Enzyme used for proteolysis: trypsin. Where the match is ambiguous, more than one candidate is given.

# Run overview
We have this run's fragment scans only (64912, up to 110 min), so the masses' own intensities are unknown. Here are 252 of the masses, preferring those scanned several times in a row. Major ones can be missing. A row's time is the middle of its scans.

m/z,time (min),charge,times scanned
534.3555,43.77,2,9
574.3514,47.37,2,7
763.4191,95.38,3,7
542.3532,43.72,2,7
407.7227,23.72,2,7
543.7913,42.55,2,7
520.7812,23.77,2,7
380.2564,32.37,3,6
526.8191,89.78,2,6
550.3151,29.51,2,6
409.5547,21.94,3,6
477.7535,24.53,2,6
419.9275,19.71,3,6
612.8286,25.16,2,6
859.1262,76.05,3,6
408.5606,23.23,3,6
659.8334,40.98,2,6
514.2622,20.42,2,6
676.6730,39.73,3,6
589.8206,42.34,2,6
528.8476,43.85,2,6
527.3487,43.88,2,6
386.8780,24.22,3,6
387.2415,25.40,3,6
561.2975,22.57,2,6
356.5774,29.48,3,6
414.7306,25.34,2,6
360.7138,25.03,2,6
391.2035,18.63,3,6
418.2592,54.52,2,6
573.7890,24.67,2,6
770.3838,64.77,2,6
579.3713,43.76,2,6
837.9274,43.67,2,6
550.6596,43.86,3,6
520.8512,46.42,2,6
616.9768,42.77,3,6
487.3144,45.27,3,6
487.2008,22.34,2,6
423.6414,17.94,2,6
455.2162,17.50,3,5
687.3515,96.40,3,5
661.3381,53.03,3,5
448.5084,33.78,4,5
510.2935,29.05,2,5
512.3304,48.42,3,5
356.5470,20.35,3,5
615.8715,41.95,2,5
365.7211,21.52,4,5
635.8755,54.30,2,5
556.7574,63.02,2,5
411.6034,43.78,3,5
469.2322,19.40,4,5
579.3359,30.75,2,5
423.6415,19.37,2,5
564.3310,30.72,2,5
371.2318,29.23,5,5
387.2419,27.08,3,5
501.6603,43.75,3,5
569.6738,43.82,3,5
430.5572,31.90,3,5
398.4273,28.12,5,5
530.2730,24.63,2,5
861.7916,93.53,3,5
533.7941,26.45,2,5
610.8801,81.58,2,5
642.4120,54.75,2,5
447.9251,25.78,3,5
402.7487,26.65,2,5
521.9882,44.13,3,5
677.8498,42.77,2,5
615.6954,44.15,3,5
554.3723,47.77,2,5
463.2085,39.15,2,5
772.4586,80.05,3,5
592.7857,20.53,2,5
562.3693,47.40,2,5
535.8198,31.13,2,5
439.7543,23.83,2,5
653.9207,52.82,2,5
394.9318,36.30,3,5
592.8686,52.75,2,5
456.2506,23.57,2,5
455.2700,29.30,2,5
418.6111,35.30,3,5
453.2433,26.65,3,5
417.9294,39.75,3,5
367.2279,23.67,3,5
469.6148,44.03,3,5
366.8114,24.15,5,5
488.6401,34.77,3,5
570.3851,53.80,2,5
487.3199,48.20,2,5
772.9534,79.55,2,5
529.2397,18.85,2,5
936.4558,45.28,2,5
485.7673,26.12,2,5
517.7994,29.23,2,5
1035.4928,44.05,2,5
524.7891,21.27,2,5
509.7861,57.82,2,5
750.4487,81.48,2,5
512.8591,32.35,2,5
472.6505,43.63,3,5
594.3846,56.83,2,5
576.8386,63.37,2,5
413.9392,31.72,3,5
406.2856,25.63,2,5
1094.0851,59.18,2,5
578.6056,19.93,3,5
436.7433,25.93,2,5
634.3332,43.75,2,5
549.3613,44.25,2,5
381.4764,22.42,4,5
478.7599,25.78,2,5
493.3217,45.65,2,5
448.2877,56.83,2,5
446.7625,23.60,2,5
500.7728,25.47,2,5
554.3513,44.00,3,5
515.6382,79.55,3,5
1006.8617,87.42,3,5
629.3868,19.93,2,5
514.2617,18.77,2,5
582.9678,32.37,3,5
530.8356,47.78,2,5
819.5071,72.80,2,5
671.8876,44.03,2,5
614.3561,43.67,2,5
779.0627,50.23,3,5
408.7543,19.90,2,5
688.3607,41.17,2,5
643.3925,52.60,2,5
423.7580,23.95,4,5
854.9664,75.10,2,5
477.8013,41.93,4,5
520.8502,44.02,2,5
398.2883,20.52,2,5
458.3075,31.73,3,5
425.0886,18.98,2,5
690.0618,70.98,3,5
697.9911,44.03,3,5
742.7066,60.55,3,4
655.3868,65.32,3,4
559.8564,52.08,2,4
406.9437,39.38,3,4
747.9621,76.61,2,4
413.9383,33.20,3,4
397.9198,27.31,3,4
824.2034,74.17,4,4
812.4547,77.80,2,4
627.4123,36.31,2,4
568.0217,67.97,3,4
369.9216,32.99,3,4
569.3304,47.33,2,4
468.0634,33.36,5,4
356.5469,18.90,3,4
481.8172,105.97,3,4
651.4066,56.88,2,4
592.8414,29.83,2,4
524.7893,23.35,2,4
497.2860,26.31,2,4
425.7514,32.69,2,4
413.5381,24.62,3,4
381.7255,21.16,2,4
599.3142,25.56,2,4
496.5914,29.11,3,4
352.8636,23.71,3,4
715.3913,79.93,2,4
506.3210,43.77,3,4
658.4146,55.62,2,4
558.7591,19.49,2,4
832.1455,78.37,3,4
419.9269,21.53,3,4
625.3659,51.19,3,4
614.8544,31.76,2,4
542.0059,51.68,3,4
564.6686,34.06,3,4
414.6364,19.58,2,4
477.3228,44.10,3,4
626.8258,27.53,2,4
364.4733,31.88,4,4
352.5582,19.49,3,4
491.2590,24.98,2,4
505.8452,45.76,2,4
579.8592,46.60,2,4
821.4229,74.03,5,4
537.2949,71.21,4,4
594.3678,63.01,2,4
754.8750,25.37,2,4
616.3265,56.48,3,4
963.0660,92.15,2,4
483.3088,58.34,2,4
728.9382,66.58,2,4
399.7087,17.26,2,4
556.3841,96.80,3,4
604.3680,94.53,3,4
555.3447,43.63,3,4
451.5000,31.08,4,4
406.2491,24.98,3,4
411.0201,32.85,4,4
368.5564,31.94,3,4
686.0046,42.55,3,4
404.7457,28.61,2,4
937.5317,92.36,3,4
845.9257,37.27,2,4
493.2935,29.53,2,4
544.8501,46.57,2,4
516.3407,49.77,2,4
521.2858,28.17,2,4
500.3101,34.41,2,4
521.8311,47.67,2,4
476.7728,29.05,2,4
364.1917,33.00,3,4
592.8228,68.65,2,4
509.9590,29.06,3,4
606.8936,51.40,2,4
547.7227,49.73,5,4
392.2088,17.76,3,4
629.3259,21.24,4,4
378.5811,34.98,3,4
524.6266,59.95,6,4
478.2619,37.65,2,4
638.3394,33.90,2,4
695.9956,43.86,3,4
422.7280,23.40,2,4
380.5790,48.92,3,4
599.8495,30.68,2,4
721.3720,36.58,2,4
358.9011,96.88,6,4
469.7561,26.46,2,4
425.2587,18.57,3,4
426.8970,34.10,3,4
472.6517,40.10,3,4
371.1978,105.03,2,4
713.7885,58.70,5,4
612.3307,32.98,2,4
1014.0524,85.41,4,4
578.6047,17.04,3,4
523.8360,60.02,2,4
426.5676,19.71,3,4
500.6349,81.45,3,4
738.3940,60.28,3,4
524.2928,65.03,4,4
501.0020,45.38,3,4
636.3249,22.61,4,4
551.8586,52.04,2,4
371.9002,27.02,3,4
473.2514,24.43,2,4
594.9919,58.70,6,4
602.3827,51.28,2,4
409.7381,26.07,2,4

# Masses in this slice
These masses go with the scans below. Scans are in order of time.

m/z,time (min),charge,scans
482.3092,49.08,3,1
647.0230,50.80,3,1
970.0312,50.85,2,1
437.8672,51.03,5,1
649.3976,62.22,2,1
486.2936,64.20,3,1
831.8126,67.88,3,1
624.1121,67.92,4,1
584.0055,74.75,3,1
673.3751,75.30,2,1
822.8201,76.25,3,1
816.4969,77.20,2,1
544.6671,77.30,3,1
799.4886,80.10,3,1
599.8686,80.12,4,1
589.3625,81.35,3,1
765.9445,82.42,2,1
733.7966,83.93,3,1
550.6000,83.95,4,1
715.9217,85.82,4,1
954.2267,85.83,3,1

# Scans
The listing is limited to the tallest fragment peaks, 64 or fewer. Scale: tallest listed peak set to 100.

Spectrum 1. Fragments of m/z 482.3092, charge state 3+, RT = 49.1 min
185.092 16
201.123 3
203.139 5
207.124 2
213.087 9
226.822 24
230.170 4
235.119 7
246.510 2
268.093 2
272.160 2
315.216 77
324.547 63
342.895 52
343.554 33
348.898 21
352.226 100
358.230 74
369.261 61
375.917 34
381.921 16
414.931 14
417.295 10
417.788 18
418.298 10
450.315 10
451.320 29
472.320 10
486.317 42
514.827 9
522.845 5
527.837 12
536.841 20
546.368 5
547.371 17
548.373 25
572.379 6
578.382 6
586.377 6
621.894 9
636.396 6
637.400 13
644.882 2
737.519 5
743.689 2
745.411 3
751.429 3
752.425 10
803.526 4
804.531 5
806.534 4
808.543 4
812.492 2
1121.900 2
Match: [TMTpro]-K[TMTpro]PHTVAAL
Chance of being right: 98%
Assigned peaks: b1++ 369.261 | b3++ 486.317 | b4++ 536.841 | b2++ 417.788 | b4-H2O++ 527.837 | b6++ 621.894 | b5++ 586.377 | b1 737.519 | y2 203.139

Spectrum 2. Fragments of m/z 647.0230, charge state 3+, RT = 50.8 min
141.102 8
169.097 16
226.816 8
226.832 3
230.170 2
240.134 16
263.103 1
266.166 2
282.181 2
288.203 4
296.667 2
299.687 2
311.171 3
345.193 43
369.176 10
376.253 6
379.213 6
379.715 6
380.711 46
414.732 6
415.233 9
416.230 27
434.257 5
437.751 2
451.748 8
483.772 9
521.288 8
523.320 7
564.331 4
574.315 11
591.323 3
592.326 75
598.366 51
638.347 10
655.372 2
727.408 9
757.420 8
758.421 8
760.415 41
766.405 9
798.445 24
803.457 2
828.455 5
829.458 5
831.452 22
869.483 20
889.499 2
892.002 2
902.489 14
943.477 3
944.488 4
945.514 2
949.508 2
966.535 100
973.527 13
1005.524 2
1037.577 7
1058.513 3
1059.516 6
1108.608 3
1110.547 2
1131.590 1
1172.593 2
Match: [TMTpro]-ESAPAAAAPAAQ[Deamidated]PALAAR
Chance of being right: 99%
Assigned peaks: y10 966.535 | b3 592.326 | y6 598.366 | b5 760.415 | y8 798.445 | b6 831.452 | y9 869.483 | APA internal 240.134 | AP internal 169.097 | b7 902.489 | b8 973.527 | b3-H2O 574.315 | PAAQ[Deamidated] internal 369.176 | y10++ 483.772 | y7 727.408 | b2 521.288 | AP-CO internal 141.102 | y11 1037.577 | b1 434.257 | a3 564.331 | APAA internal 311.171 | y12 1108.608 | y10-NH3 949.508 | a6 803.457 | PAL internal 282.181 | y6++ 299.687

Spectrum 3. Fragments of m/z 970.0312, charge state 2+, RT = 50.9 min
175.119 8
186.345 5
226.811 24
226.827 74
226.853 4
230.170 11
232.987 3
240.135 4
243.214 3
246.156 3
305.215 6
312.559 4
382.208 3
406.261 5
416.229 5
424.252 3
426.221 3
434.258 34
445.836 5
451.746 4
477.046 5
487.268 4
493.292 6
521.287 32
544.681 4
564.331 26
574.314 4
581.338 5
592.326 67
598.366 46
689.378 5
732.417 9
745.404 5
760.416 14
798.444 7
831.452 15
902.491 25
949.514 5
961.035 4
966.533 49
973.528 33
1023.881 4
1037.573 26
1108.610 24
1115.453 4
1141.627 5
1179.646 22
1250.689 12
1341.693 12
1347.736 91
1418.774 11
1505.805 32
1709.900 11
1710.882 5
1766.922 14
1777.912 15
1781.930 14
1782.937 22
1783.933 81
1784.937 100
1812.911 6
Same neutral mass as scan 2, at another charge and at about the same time. Shared peaks include scan 2's b6, b7, b8, y6, y8, y10, y11 and y12.
Match: [TMTpro]-ESAPAAAAPAAQ[Deamidated]PALAAR
Chance of being right: 98%
Assigned peaks: y15 1347.736 | b3 592.326 | y10 966.533 | y6 598.366 | b1 434.258 | b8 973.528 | y17 1505.805 | b2 521.287 | a3 564.331 | y11 1037.573 | b7 902.491 | y12 1108.610 | y13 1179.646 | b6 831.452 | b5 760.416 | b12 1341.693 | y14 1250.689 | y16 1418.774 | a5 732.417 | y1 175.119 | y8 798.444 | whole tag 305.215 | a2 493.292 | y10-NH3 949.514 | y6-NH3 581.338 | a1 406.261 | b4 689.378 | APA internal 240.135 | b3-H2O 574.314 | PALAA internal 424.252 | y2 246.156 | PAAAA internal 382.208

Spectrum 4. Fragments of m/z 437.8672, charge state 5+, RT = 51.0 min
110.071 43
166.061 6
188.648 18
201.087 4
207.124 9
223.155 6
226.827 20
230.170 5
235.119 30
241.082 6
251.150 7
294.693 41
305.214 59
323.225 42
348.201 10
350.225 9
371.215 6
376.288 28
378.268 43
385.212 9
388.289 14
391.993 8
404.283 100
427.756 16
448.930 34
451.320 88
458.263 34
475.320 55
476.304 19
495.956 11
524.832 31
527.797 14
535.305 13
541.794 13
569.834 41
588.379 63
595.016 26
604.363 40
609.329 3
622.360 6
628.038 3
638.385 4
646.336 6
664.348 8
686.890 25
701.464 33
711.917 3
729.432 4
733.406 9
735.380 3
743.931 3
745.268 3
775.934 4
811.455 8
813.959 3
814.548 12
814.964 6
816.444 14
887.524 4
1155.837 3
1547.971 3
Match: unassigned

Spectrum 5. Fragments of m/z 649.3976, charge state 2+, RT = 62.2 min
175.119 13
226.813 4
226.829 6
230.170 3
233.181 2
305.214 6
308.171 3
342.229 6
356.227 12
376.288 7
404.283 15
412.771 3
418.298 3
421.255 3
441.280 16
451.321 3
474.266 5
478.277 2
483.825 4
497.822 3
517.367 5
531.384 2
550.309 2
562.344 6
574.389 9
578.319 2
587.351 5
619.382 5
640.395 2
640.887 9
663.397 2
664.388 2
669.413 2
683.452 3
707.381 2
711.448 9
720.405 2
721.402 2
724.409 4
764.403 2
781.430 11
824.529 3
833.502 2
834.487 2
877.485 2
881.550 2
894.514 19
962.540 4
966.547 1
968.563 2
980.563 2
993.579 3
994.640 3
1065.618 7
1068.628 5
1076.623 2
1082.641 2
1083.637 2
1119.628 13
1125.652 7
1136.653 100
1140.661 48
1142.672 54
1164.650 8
Match: [TMTpro]-VLGHLGLER
Chance of being right: 99%
Assigned peaks: y8 894.514 | b6++ 441.280 | b1 404.283 | y1 175.119 | b4++ 356.227 | y7 781.430 | b3 574.389 | b4 711.448 | precursor-NH3++ 640.887 | a1 376.288 | b8++ 562.344 | whole tag 305.214 | b2 517.367 | y4 474.266 | y5 587.351 | y6 724.409 | a4 683.452 | b7++ 497.822 | b7 994.640 | b5++ 412.771 | LGH internal 308.171 | b5 824.529 | LGHL internal 421.255 | b6 881.550 | precursor-H2O++ 640.395 | y8-NH3 877.485 | y6-NH3 707.381 | y7-NH3 764.403

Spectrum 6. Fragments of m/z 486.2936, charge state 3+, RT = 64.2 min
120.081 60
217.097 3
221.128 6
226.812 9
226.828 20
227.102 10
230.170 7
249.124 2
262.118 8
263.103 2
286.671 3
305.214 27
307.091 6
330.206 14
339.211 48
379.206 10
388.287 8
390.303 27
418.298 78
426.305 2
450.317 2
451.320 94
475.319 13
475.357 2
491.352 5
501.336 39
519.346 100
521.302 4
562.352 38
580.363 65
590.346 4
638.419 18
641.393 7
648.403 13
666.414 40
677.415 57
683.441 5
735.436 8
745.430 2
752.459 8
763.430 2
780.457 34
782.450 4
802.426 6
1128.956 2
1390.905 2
Match: [TMTpro]-ITFNPEK[TMTpro]
Chance of being right: 98%
Assigned peaks: b2 519.346 | y1 451.320 | b1 418.298 | y2 580.363 | imm(F) 120.081 | y3 677.415 | y3++ 339.211 | b3 666.414 | b2-H2O 501.336 | y2-H2O 562.352 | b4 780.457 | a1 390.303 | whole tag 305.214 | a3 638.419 | y3-H2O++ 330.206 | b3-H2O 648.403 | PE internal 227.102 | a4 752.459 | FN internal 262.118 | TF-CO internal 221.128 | a2 491.352 | TF internal 249.124 | b4-NH3 763.430

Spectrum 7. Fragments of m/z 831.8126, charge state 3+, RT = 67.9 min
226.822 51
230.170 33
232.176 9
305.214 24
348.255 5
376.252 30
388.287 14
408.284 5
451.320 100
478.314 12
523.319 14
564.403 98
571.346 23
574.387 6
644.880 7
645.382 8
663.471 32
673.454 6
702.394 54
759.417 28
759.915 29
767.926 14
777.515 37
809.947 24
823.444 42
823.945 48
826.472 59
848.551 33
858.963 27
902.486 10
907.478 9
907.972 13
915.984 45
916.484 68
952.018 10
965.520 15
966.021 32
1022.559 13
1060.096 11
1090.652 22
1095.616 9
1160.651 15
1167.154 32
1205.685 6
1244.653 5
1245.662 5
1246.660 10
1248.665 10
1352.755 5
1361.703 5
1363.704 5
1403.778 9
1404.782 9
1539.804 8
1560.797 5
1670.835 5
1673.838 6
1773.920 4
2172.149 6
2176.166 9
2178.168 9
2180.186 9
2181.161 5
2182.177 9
Match: [TMTpro]-AFK[TMTpro]GEFDNQANVLK[TMTpro]
Chance of being right: 99%
Assigned peaks: y1 451.320 | y2 564.403 | b11++ isotope 916.484 | b7++ 702.394 | b9++ isotope 823.945 | b11++ 915.984 | b9++ 823.444 | y4 777.515 | y5 848.551 | b12++ isotope 966.021 | y3 663.471 | b1 376.252 | b8++ isotope 759.915 | b8++ 759.417 | b10++ 858.963 | whole tag 305.214 | b5++ 571.346 | y7 1090.652 | b12++ 965.520 | b2 523.319 | b3++ 478.314 | b7 isotope 1404.782 | b11-NH3++ 907.478 | b7 1403.778 | b6++ isotope 645.382 | b6++ 644.880 | y8 1205.685 | a1 348.255 | y9 1352.755

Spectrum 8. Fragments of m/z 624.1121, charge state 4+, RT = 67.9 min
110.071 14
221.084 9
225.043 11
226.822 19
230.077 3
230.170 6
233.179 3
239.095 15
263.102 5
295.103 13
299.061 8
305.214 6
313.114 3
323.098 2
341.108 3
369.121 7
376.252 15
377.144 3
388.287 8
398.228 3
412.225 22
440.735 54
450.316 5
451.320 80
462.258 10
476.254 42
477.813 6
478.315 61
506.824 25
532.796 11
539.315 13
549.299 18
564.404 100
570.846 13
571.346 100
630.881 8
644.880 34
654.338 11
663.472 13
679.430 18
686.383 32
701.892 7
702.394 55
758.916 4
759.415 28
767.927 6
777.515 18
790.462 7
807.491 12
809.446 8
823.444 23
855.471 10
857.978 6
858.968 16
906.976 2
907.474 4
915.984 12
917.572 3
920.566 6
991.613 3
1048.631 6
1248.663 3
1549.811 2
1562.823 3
The same neutral mass as scan 7, in a different charge state and at about the same time. The peaks in common include scan 7's b8++, b9++, b10++, b11++, y1, y2, y3 and y4.
Match: [TMTpro]-AFK[TMTpro]GEFDNQANVLK[TMTpro]
Chance of being right: 99%
Assigned peaks: b5++ 571.346 | y2 564.404 | y1 451.320 | b3++ 478.315 | b7++ 702.394 | b6++ 644.880 | b8++ 759.415 | b4++ 506.824 | b9++ 823.444 | y4 777.515 | b10++ 858.968 | b1 376.252 | y3 663.472 | b11++ 915.984 | whole tag 305.214 | FD internal 263.102 | b11-NH3++ 907.474 | FDN internal 377.144 | DN internal 230.077 | b11-H2O++ 906.976

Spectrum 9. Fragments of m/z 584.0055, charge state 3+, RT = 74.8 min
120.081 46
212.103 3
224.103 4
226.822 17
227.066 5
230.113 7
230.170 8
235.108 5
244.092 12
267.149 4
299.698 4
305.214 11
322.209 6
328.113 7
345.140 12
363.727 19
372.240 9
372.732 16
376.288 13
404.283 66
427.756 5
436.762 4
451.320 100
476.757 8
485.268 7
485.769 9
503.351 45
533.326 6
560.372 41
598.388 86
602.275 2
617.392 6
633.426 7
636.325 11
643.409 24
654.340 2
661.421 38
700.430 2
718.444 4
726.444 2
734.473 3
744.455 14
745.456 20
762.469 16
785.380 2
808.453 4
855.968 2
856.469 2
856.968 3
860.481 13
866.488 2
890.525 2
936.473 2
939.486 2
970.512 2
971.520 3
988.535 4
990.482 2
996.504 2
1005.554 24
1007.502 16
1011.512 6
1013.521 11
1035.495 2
Match: [TMTpro]-VVGTTQDFFK[TMTpro]
Chance of being right: 99%
Assigned peaks: y1 451.320 | y2 598.388 | b1 404.283 | imm(F) 120.081 | b2 503.351 | b3 560.372 | b4 661.421 | b7 1005.554 | b4-H2O 643.409 | y3 745.456 | b5 762.469 | b5-H2O 744.455 | a1 376.288 | y4 860.481 | TQD internal 345.140 | QD internal 244.092 | whole tag 305.214 | y5-H2O++ 485.769 | a4 633.426 | TQ internal 230.113 | y2++ 299.698 | y5 988.535 | y5-NH3 971.520 | TQ-H2O internal 212.103 | a5 734.473 | b6 890.525

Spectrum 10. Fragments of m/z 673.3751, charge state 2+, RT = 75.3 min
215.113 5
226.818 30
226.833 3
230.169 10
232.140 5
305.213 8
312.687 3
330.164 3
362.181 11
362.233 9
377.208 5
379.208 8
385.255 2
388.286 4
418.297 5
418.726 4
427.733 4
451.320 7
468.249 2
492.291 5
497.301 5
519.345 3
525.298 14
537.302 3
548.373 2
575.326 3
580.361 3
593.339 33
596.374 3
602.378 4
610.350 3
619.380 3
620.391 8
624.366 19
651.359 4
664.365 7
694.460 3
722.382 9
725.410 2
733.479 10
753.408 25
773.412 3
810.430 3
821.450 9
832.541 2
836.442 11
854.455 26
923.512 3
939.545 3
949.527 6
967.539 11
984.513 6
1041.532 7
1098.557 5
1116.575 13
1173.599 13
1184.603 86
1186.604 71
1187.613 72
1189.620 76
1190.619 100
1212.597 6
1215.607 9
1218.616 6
Match: [TMTpro]-GYVETLFGR
Chance of being right: 99%
Assigned peaks: y5 593.339 | b5 854.455 | b4 753.408 | b3 624.366 | b2 525.298 | b5-H2O 836.442 | y3-NH3 362.181 | b6 967.539 | y6 722.382 | y7 821.450 | b1 362.233 | whole tag 305.213 | y3 379.208 | precursor-H2O++ 664.365 | b6-H2O 949.527 | y8 984.513 | y4 492.291 | y2-NH3 215.113 | y2 232.140 | a2 497.301 | a6 939.545 | VET internal 330.164 | y5-H2O 575.326 | a3 596.374 | a4 725.410

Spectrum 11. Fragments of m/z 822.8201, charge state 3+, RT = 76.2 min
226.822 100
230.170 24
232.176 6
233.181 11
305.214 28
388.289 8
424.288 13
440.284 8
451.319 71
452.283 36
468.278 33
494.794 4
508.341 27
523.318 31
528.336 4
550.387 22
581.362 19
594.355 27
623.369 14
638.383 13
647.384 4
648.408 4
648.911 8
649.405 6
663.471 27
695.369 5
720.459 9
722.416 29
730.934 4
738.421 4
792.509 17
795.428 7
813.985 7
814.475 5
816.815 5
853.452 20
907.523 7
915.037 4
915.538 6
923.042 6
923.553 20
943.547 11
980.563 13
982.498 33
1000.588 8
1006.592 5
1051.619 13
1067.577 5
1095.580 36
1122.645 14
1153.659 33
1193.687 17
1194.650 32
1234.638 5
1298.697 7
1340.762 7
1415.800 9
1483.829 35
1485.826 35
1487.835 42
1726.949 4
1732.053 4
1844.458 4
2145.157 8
Match: [TMTpro]-YLGPATVYEIK[TMTpro]DGK[TMTpro]
Chance of being right: 99%
Assigned peaks: y1 451.319 | b1 468.278 | y7-NH3++ 722.416 | whole tag 305.214 | y2 508.341 | b2 581.362 | y3 623.369 | b3 638.383 | y12++ 943.547 | a1 440.284 | b9 1298.697 | b6 907.523 | y11++ isotope 915.538 | y6++ 649.405 | b7 1006.592 | precursor-H2O+++ 816.815 | y7++ 730.934 | y11++ 915.037 | y4++ 528.336

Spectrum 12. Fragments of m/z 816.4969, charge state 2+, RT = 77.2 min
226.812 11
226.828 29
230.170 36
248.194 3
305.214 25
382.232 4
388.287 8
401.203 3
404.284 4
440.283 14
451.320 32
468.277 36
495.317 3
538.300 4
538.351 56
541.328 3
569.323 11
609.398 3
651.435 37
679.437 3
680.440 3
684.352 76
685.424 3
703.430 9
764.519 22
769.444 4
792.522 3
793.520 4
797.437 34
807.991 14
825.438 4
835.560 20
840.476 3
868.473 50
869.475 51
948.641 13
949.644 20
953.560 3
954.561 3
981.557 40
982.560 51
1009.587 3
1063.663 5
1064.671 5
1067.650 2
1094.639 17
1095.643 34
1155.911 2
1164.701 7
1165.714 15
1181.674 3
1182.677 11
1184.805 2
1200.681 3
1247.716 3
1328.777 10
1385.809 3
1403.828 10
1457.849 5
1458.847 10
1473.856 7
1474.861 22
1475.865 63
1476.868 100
Match: [TMTpro]-YTDIALLSK[TMTpro]
Chance of being right: 99%
Assigned peaks: b3 684.352 | y2 538.351 | b5 isotope 869.475 | b5 868.473 | b6 981.557 | y3 651.435 | b1 468.277 | b4 797.437 | y1 451.320 | whole tag 305.214 | y4 764.519 | y5 835.560 | b7 1094.639 | a1 440.283 | y6 948.641 | b2 569.323 | y7 isotope 1064.671 | y7 1063.663 | a4 769.444 | a6 isotope 954.561 | a2 541.328 | a6 953.560 | b8 1181.674 | TDIA internal 401.203 | a5 840.476

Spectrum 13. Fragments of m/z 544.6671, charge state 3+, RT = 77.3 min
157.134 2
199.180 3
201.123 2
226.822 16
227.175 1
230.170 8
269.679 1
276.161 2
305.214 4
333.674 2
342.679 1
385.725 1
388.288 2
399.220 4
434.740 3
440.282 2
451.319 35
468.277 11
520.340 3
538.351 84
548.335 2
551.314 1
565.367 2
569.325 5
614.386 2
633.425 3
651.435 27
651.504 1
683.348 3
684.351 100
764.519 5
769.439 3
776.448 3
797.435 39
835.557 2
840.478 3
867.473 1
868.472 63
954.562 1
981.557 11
Same neutral mass as scan 12, at another charge and at about the same time. The peaks in common include scan 12's b4, b5, b6, y1, y2, y3, y4 and y5.
Match: [TMTpro]-YTDIALLSK[TMTpro]
Chance of being right: 99%
Assigned peaks: b3 684.351 | y2 538.351 | b5 868.472 | b4 797.435 | y1 451.319 | y3 651.435 | b6 981.557 | b1 468.277 | y4 764.519 | b2 569.325 | whole tag 305.214 | a4 769.439 | LL-CO internal 199.180 | y3-H2O 633.425 | a5 840.478 | y2-H2O 520.340 | LS internal 201.123 | y5 835.557 | a1 440.282 | b2-H2O 551.314 | LL internal 227.175 | y2++ 269.679

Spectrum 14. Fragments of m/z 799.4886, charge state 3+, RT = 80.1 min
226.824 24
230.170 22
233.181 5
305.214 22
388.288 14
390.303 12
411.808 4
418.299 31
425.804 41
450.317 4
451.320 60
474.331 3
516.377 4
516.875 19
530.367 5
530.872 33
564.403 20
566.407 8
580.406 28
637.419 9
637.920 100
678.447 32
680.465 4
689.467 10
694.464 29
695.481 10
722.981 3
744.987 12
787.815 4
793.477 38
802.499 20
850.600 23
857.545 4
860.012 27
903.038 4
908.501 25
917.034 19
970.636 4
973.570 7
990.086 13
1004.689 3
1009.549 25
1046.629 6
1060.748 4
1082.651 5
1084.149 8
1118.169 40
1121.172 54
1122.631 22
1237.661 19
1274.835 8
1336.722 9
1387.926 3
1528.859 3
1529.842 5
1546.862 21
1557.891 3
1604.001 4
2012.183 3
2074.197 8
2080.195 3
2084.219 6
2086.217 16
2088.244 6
Match: [TMTpro]-IK[TMTpro]PIVDLTDDNLK[TMTpro]
Chance of being right: 90%
Not ruled out: [TMTpro]-IK[TMTpro]PLVDLTDDNLK[TMTpro] (10%)
The I/L forms fit the peaks equally well.
Assigned peaks under the best match: b6++ 637.920 | y1 451.320 | b2++ 425.804 | y4 793.477 | b4++ 530.872 | y3 678.447 | b1 418.299 | b7++ 694.464 | b5++ 580.406 | b10++ 860.012 | y6 1009.549 | y5 908.501 | b2 850.600 | whole tag 305.214 | y7 1122.631 | y11 1546.862 | b9++ 802.499 | y2 564.403 | y8 1237.661 | b11++ 917.034 | y12++ 990.086 | a1 390.303 | b8++ 744.987 | y9 1336.722 | b6 1274.835 | b12++ 973.570 | y11-NH3 1529.842 | b9 1604.001 | b3++ 474.331 | b7 1387.926 | y11-H2O 1528.859

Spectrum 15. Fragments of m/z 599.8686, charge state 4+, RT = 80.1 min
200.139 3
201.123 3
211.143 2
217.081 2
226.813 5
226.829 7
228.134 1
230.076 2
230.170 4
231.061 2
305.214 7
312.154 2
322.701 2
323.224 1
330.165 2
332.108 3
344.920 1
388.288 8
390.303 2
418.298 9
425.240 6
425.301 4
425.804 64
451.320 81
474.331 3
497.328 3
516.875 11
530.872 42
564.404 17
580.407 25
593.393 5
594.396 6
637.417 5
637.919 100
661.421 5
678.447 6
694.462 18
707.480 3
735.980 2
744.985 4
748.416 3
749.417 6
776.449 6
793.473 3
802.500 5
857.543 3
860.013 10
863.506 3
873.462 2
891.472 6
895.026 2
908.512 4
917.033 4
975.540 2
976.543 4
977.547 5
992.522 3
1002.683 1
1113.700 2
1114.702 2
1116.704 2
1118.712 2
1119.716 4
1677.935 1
Same neutral mass as scan 14, at another charge and at about the same time. Recurring here: that scan's b8++, b9++, b10++, b11++, y1, y2, y3 and y4.
Match: [TMTpro]-IK[TMTpro]PIVDLTDDNLK[TMTpro]
Chance of being right: 90%
Not ruled out: [TMTpro]-IK[TMTpro]PLVDLTDDNLK[TMTpro] (10%)
The I/L forms fit the peaks equally well.
Assigned peaks under the best match: b6++ 637.919 | y1 451.320 | b2++ 425.804 | b4++ 530.872 | b5++ 580.407 | b7++ 694.462 | y2 564.404 | b10++ 860.013 | b1 418.298 | whole tag 305.214 | PIVD internal 425.240 | y5-NH3 891.472 | y3 678.447 | y4-NH3 776.449 | y3-NH3 661.421 | b9++ 802.500 | b11++ 917.033 | b8++ 744.985 | y4 793.473 | TDD internal 332.108 | b3++ 474.331 | y6-NH3 992.522 | NL-CO internal 200.139 | TD internal 217.081 | b8-H2O++ 735.980 | a1 390.303 | DLT-H2O internal 312.154 | DD internal 231.061 | PI internal 211.143 | DN internal 230.076 | DLT internal 330.165 | NL internal 228.134

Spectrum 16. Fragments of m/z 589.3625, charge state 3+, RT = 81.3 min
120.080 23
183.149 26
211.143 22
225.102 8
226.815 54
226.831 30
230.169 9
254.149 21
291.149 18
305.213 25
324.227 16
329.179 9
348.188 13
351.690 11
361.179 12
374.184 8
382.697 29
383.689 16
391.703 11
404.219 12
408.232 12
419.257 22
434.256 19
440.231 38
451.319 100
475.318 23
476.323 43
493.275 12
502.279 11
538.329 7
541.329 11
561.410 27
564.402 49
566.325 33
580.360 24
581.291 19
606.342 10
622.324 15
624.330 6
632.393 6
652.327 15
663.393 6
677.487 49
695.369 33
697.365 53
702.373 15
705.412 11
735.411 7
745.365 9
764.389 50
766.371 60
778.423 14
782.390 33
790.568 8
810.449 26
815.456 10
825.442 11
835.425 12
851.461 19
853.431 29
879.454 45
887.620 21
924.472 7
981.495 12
Match: [TMTpro]-EM[Oxidation]ANLPILLK[TMTpro]
Chance of being right: 99%
Assigned peaks: y1 451.319 | b4 766.371 | y3 677.487 | y2 564.402 | b5 879.454 | whole tag 305.213 | y5 887.620 | b1 434.256 | a5 851.461 | b2 581.291 | LPI internal 324.227 | b4-CH4SO 702.373 | b3 652.327 | b5-CH4SO 815.456 | y4 790.568 | a3 624.330

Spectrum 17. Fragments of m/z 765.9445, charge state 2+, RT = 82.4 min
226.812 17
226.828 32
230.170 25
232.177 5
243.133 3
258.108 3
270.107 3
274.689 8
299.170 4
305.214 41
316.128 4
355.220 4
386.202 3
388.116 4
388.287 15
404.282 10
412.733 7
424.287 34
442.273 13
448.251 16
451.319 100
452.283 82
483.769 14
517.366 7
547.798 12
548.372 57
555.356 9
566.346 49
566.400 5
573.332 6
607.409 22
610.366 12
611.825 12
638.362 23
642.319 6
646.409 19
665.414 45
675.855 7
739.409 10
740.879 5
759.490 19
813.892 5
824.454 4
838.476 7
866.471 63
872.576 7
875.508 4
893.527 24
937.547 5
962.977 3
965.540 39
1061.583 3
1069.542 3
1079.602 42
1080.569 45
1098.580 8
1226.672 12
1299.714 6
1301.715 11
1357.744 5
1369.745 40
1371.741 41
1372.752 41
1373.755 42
Match: [TMTpro]-FWEVVDK[TMTpro]
Chance of being right: 95%
Assigned peaks: y1 451.319 | b1 452.283 | b4 866.471 | y2 566.346 | y3 665.414 | b6 1080.569 | y6 1079.602 | whole tag 305.214 | b5 965.540 | a1 424.287 | y5 893.527 | b2 638.362 | a2 610.366 | a3 739.409 | a4 838.476 | a5 937.547 | WE internal 316.128 | y5-H2O 875.508 | y6-H2O 1061.583

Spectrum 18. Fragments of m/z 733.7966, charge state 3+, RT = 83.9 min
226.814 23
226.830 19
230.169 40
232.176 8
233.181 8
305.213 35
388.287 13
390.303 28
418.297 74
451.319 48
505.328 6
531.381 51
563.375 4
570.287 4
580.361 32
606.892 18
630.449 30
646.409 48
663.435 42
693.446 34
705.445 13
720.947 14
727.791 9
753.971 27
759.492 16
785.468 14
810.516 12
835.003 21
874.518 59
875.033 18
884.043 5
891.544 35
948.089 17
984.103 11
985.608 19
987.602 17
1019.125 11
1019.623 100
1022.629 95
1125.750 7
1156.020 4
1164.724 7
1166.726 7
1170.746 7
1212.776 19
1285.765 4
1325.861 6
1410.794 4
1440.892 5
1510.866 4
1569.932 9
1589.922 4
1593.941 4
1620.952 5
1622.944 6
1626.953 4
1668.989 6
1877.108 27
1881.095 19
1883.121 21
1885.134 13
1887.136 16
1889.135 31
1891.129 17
Match: [TMTpro]-LLVEDISK[TMTpro]LEK[TMTpro]
Chance of being right: 99%
Assigned peaks: b1 418.297 | b5 874.518 | b2 531.381 | y1 451.319 | y6++ 663.435 | y10++ 891.544 | whole tag 305.213 | y3 693.446 | y2 580.361 | b3 630.449 | a1 390.303 | b8++ 753.971 | y9++ 835.003 | y5 1212.776 | b10++ 875.033 | y5++ 606.892 | b6 987.602 | b4 759.492 | y7++ 720.947 | y8++ 785.468 | b9++ 810.516 | precursor-H2O+++ 727.791 | y8 1569.932 | y4 1125.750 | y9 1668.989 | y6 1325.861 | y7 1440.892 | y4++ 563.375

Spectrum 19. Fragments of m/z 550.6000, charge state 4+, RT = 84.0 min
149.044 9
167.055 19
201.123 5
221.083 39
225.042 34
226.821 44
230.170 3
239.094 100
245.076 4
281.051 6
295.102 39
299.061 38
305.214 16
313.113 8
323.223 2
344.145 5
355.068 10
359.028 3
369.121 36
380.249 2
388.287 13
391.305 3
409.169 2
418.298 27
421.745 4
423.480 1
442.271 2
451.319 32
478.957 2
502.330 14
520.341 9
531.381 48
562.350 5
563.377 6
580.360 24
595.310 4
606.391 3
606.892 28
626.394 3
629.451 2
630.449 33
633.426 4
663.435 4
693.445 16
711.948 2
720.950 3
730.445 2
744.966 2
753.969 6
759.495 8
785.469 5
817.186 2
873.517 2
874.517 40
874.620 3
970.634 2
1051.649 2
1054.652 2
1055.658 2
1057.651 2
Same neutral mass as scan 18, at another charge and at about the same time. The peaks in common include scan 18's y1, y2, y3, y4++, y5++, y6++, y7++ and y8++.
Match: [TMTpro]-LLVEDISK[TMTpro]LEK[TMTpro]
Chance of being right: 99%
Assigned peaks: b2 531.381 | b5 874.517 | b3 630.449 | y1 451.319 | y5++ 606.892 | b1 418.298 | y2 580.360 | y3 693.445 | whole tag 305.214 | b4 759.495 | y4++ 563.377 | b8++ 753.969 | y2-H2O 562.350 | y8++ 785.469 | VED internal 344.145 | ISK[TMTpro] internal 633.426 | y6++ 663.435 | y7++ 720.950 | b8-H2O++ 744.966 | y7-H2O++ 711.948

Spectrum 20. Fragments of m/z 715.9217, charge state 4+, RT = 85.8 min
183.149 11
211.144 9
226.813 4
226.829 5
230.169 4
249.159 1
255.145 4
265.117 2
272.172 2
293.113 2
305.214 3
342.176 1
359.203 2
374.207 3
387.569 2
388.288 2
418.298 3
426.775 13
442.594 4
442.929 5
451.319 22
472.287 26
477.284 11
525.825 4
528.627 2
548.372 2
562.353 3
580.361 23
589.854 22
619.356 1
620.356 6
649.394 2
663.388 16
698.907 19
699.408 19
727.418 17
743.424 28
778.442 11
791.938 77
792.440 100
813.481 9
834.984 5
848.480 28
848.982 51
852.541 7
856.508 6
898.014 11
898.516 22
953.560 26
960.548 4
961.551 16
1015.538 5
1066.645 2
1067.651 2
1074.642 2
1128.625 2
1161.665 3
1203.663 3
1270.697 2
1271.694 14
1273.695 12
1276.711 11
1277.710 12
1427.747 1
Match: [TMTpro]-K[TMTpro]DPTQFAGEIVLPLYEK[TMTpro]
Chance of being right: 65%
Not ruled out: [TMTpro]-K[TMTpro]DPTQFAGELVLPLYEK[TMTpro] (35%)
The I/L forms fit the peaks equally well.
Assigned peaks under the best match: b9++ isotope 792.440 | b9++ 791.938 | b10++ isotope 848.982 | b10++ 848.480 | y3 743.424 | y5 953.560 | y2 580.361 | b11++ isotope 898.516 | b5++ 589.854 | y1 451.319 | b7++ isotope 699.408 | b7++ 698.907 | b8++ 727.418 | b6++ 663.388 | b2++ 426.775 | b11++ 898.014 | LP-CO internal 183.149 | y5++ 477.284 | LP internal 211.144 | b2 852.541 | y4 856.508 | b4++ 525.825 | whole tag 305.214 | PLY internal 374.207 | y2-H2O 562.353 | b5-NH3 1161.665 | y6 isotope 1067.651 | YE internal 293.113 | YE-CO internal 265.117 | y6 1066.645
Looks chimeric with: [TMTpro]-LSDLLDLSPR, 2+, precursor 716.92. Ions: y2 272.172 | y3 359.203 | y4 472.287 | b3 620.356 | y7 813.481 | b6 961.551 | y9 1015.538 | b7 1074.642

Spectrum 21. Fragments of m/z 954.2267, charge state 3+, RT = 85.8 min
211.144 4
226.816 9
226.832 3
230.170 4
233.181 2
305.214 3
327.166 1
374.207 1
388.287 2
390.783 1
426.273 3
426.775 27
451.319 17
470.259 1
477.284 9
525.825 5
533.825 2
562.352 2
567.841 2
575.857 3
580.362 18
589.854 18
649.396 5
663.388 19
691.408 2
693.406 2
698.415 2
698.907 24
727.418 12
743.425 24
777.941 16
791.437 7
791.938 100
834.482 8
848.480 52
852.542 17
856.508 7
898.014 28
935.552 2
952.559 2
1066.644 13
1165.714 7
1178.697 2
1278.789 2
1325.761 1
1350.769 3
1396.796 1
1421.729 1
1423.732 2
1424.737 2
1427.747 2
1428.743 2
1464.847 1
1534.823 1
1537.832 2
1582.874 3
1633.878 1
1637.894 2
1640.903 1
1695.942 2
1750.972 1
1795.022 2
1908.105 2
Match: [TMTpro]-K[TMTpro]DPTQFAGEIVLPLYEK[TMTpro]
Chance of being right: 65%
Not ruled out: [TMTpro]-K[TMTpro]DPTQFAGELVLPLYEK[TMTpro] (35%)
The I/L forms fit the peaks equally well.
Assigned peaks under the best match: b9++ 791.938 | b10++ 848.480 | b11++ 898.014 | b2++ 426.775 | y3 743.425 | b7++ 698.907 | b6++ 663.388 | y2 580.362 | b5++ 589.854 | b2 852.542 | y1 451.319 | y6 1066.644 | b8++ 727.418 | y5++ 477.284 | y4 856.508 | y7 1165.714 | b4++ 525.825 | LP internal 211.144 | whole tag 305.214 | b9 1582.874 | y6++ 533.825 | b12 1908.105 | b5 1178.697 | y8 1278.789 | b10 1695.942 | y5-H2O 935.552 | b11 1795.022 | y2-H2O 562.352 | PLY internal 374.207 | b6 1325.761 | PTQ internal 327.166 | b7 1396.796

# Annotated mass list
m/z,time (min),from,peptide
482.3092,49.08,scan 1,[TMTpro]-K[TMTpro]PHTVAAL
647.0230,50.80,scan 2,[TMTpro]-ESAPAAAAPAAQ[Deamidated]PALAAR
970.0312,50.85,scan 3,[TMTpro]-ESAPAAAAPAAQ[Deamidated]PALAAR
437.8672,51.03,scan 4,unlabelled
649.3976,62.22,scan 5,[TMTpro]-VLGHLGLER
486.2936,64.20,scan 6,[TMTpro]-ITFNPEK[TMTpro]
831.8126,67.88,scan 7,[TMTpro]-AFK[TMTpro]GEFDNQANVLK[TMTpro]
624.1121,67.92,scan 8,[TMTpro]-AFK[TMTpro]GEFDNQANVLK[TMTpro]
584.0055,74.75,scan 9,[TMTpro]-VVGTTQDFFK[TMTpro]
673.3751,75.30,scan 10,[TMTpro]-GYVETLFGR
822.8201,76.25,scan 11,[TMTpro]-YLGPATVYEIK[TMTpro]DGK[TMTpro]
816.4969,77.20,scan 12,[TMTpro]-YTDIALLSK[TMTpro]
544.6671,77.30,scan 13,[TMTpro]-YTDIALLSK[TMTpro]
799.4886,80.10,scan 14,[TMTpro]-IK[TMTpro]PIVDLTDDNLK[TMTpro]
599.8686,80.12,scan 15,[TMTpro]-IK[TMTpro]PIVDLTDDNLK[TMTpro]
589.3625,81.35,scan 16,[TMTpro]-EM[Oxidation]ANLPILLK[TMTpro]
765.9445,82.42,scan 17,[TMTpro]-FWEVVDK[TMTpro]
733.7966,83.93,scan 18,[TMTpro]-LLVEDISK[TMTpro]LEK[TMTpro]
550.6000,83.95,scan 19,[TMTpro]-LLVEDISK[TMTpro]LEK[TMTpro]
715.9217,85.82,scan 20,[TMTpro]-K[TMTpro]DPTQFAGEIVLPLYEK[TMTpro] (I or L uncertain)
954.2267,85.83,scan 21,[TMTpro]-K[TMTpro]DPTQFAGEIVLPLYEK[TMTpro] (I or L uncertain)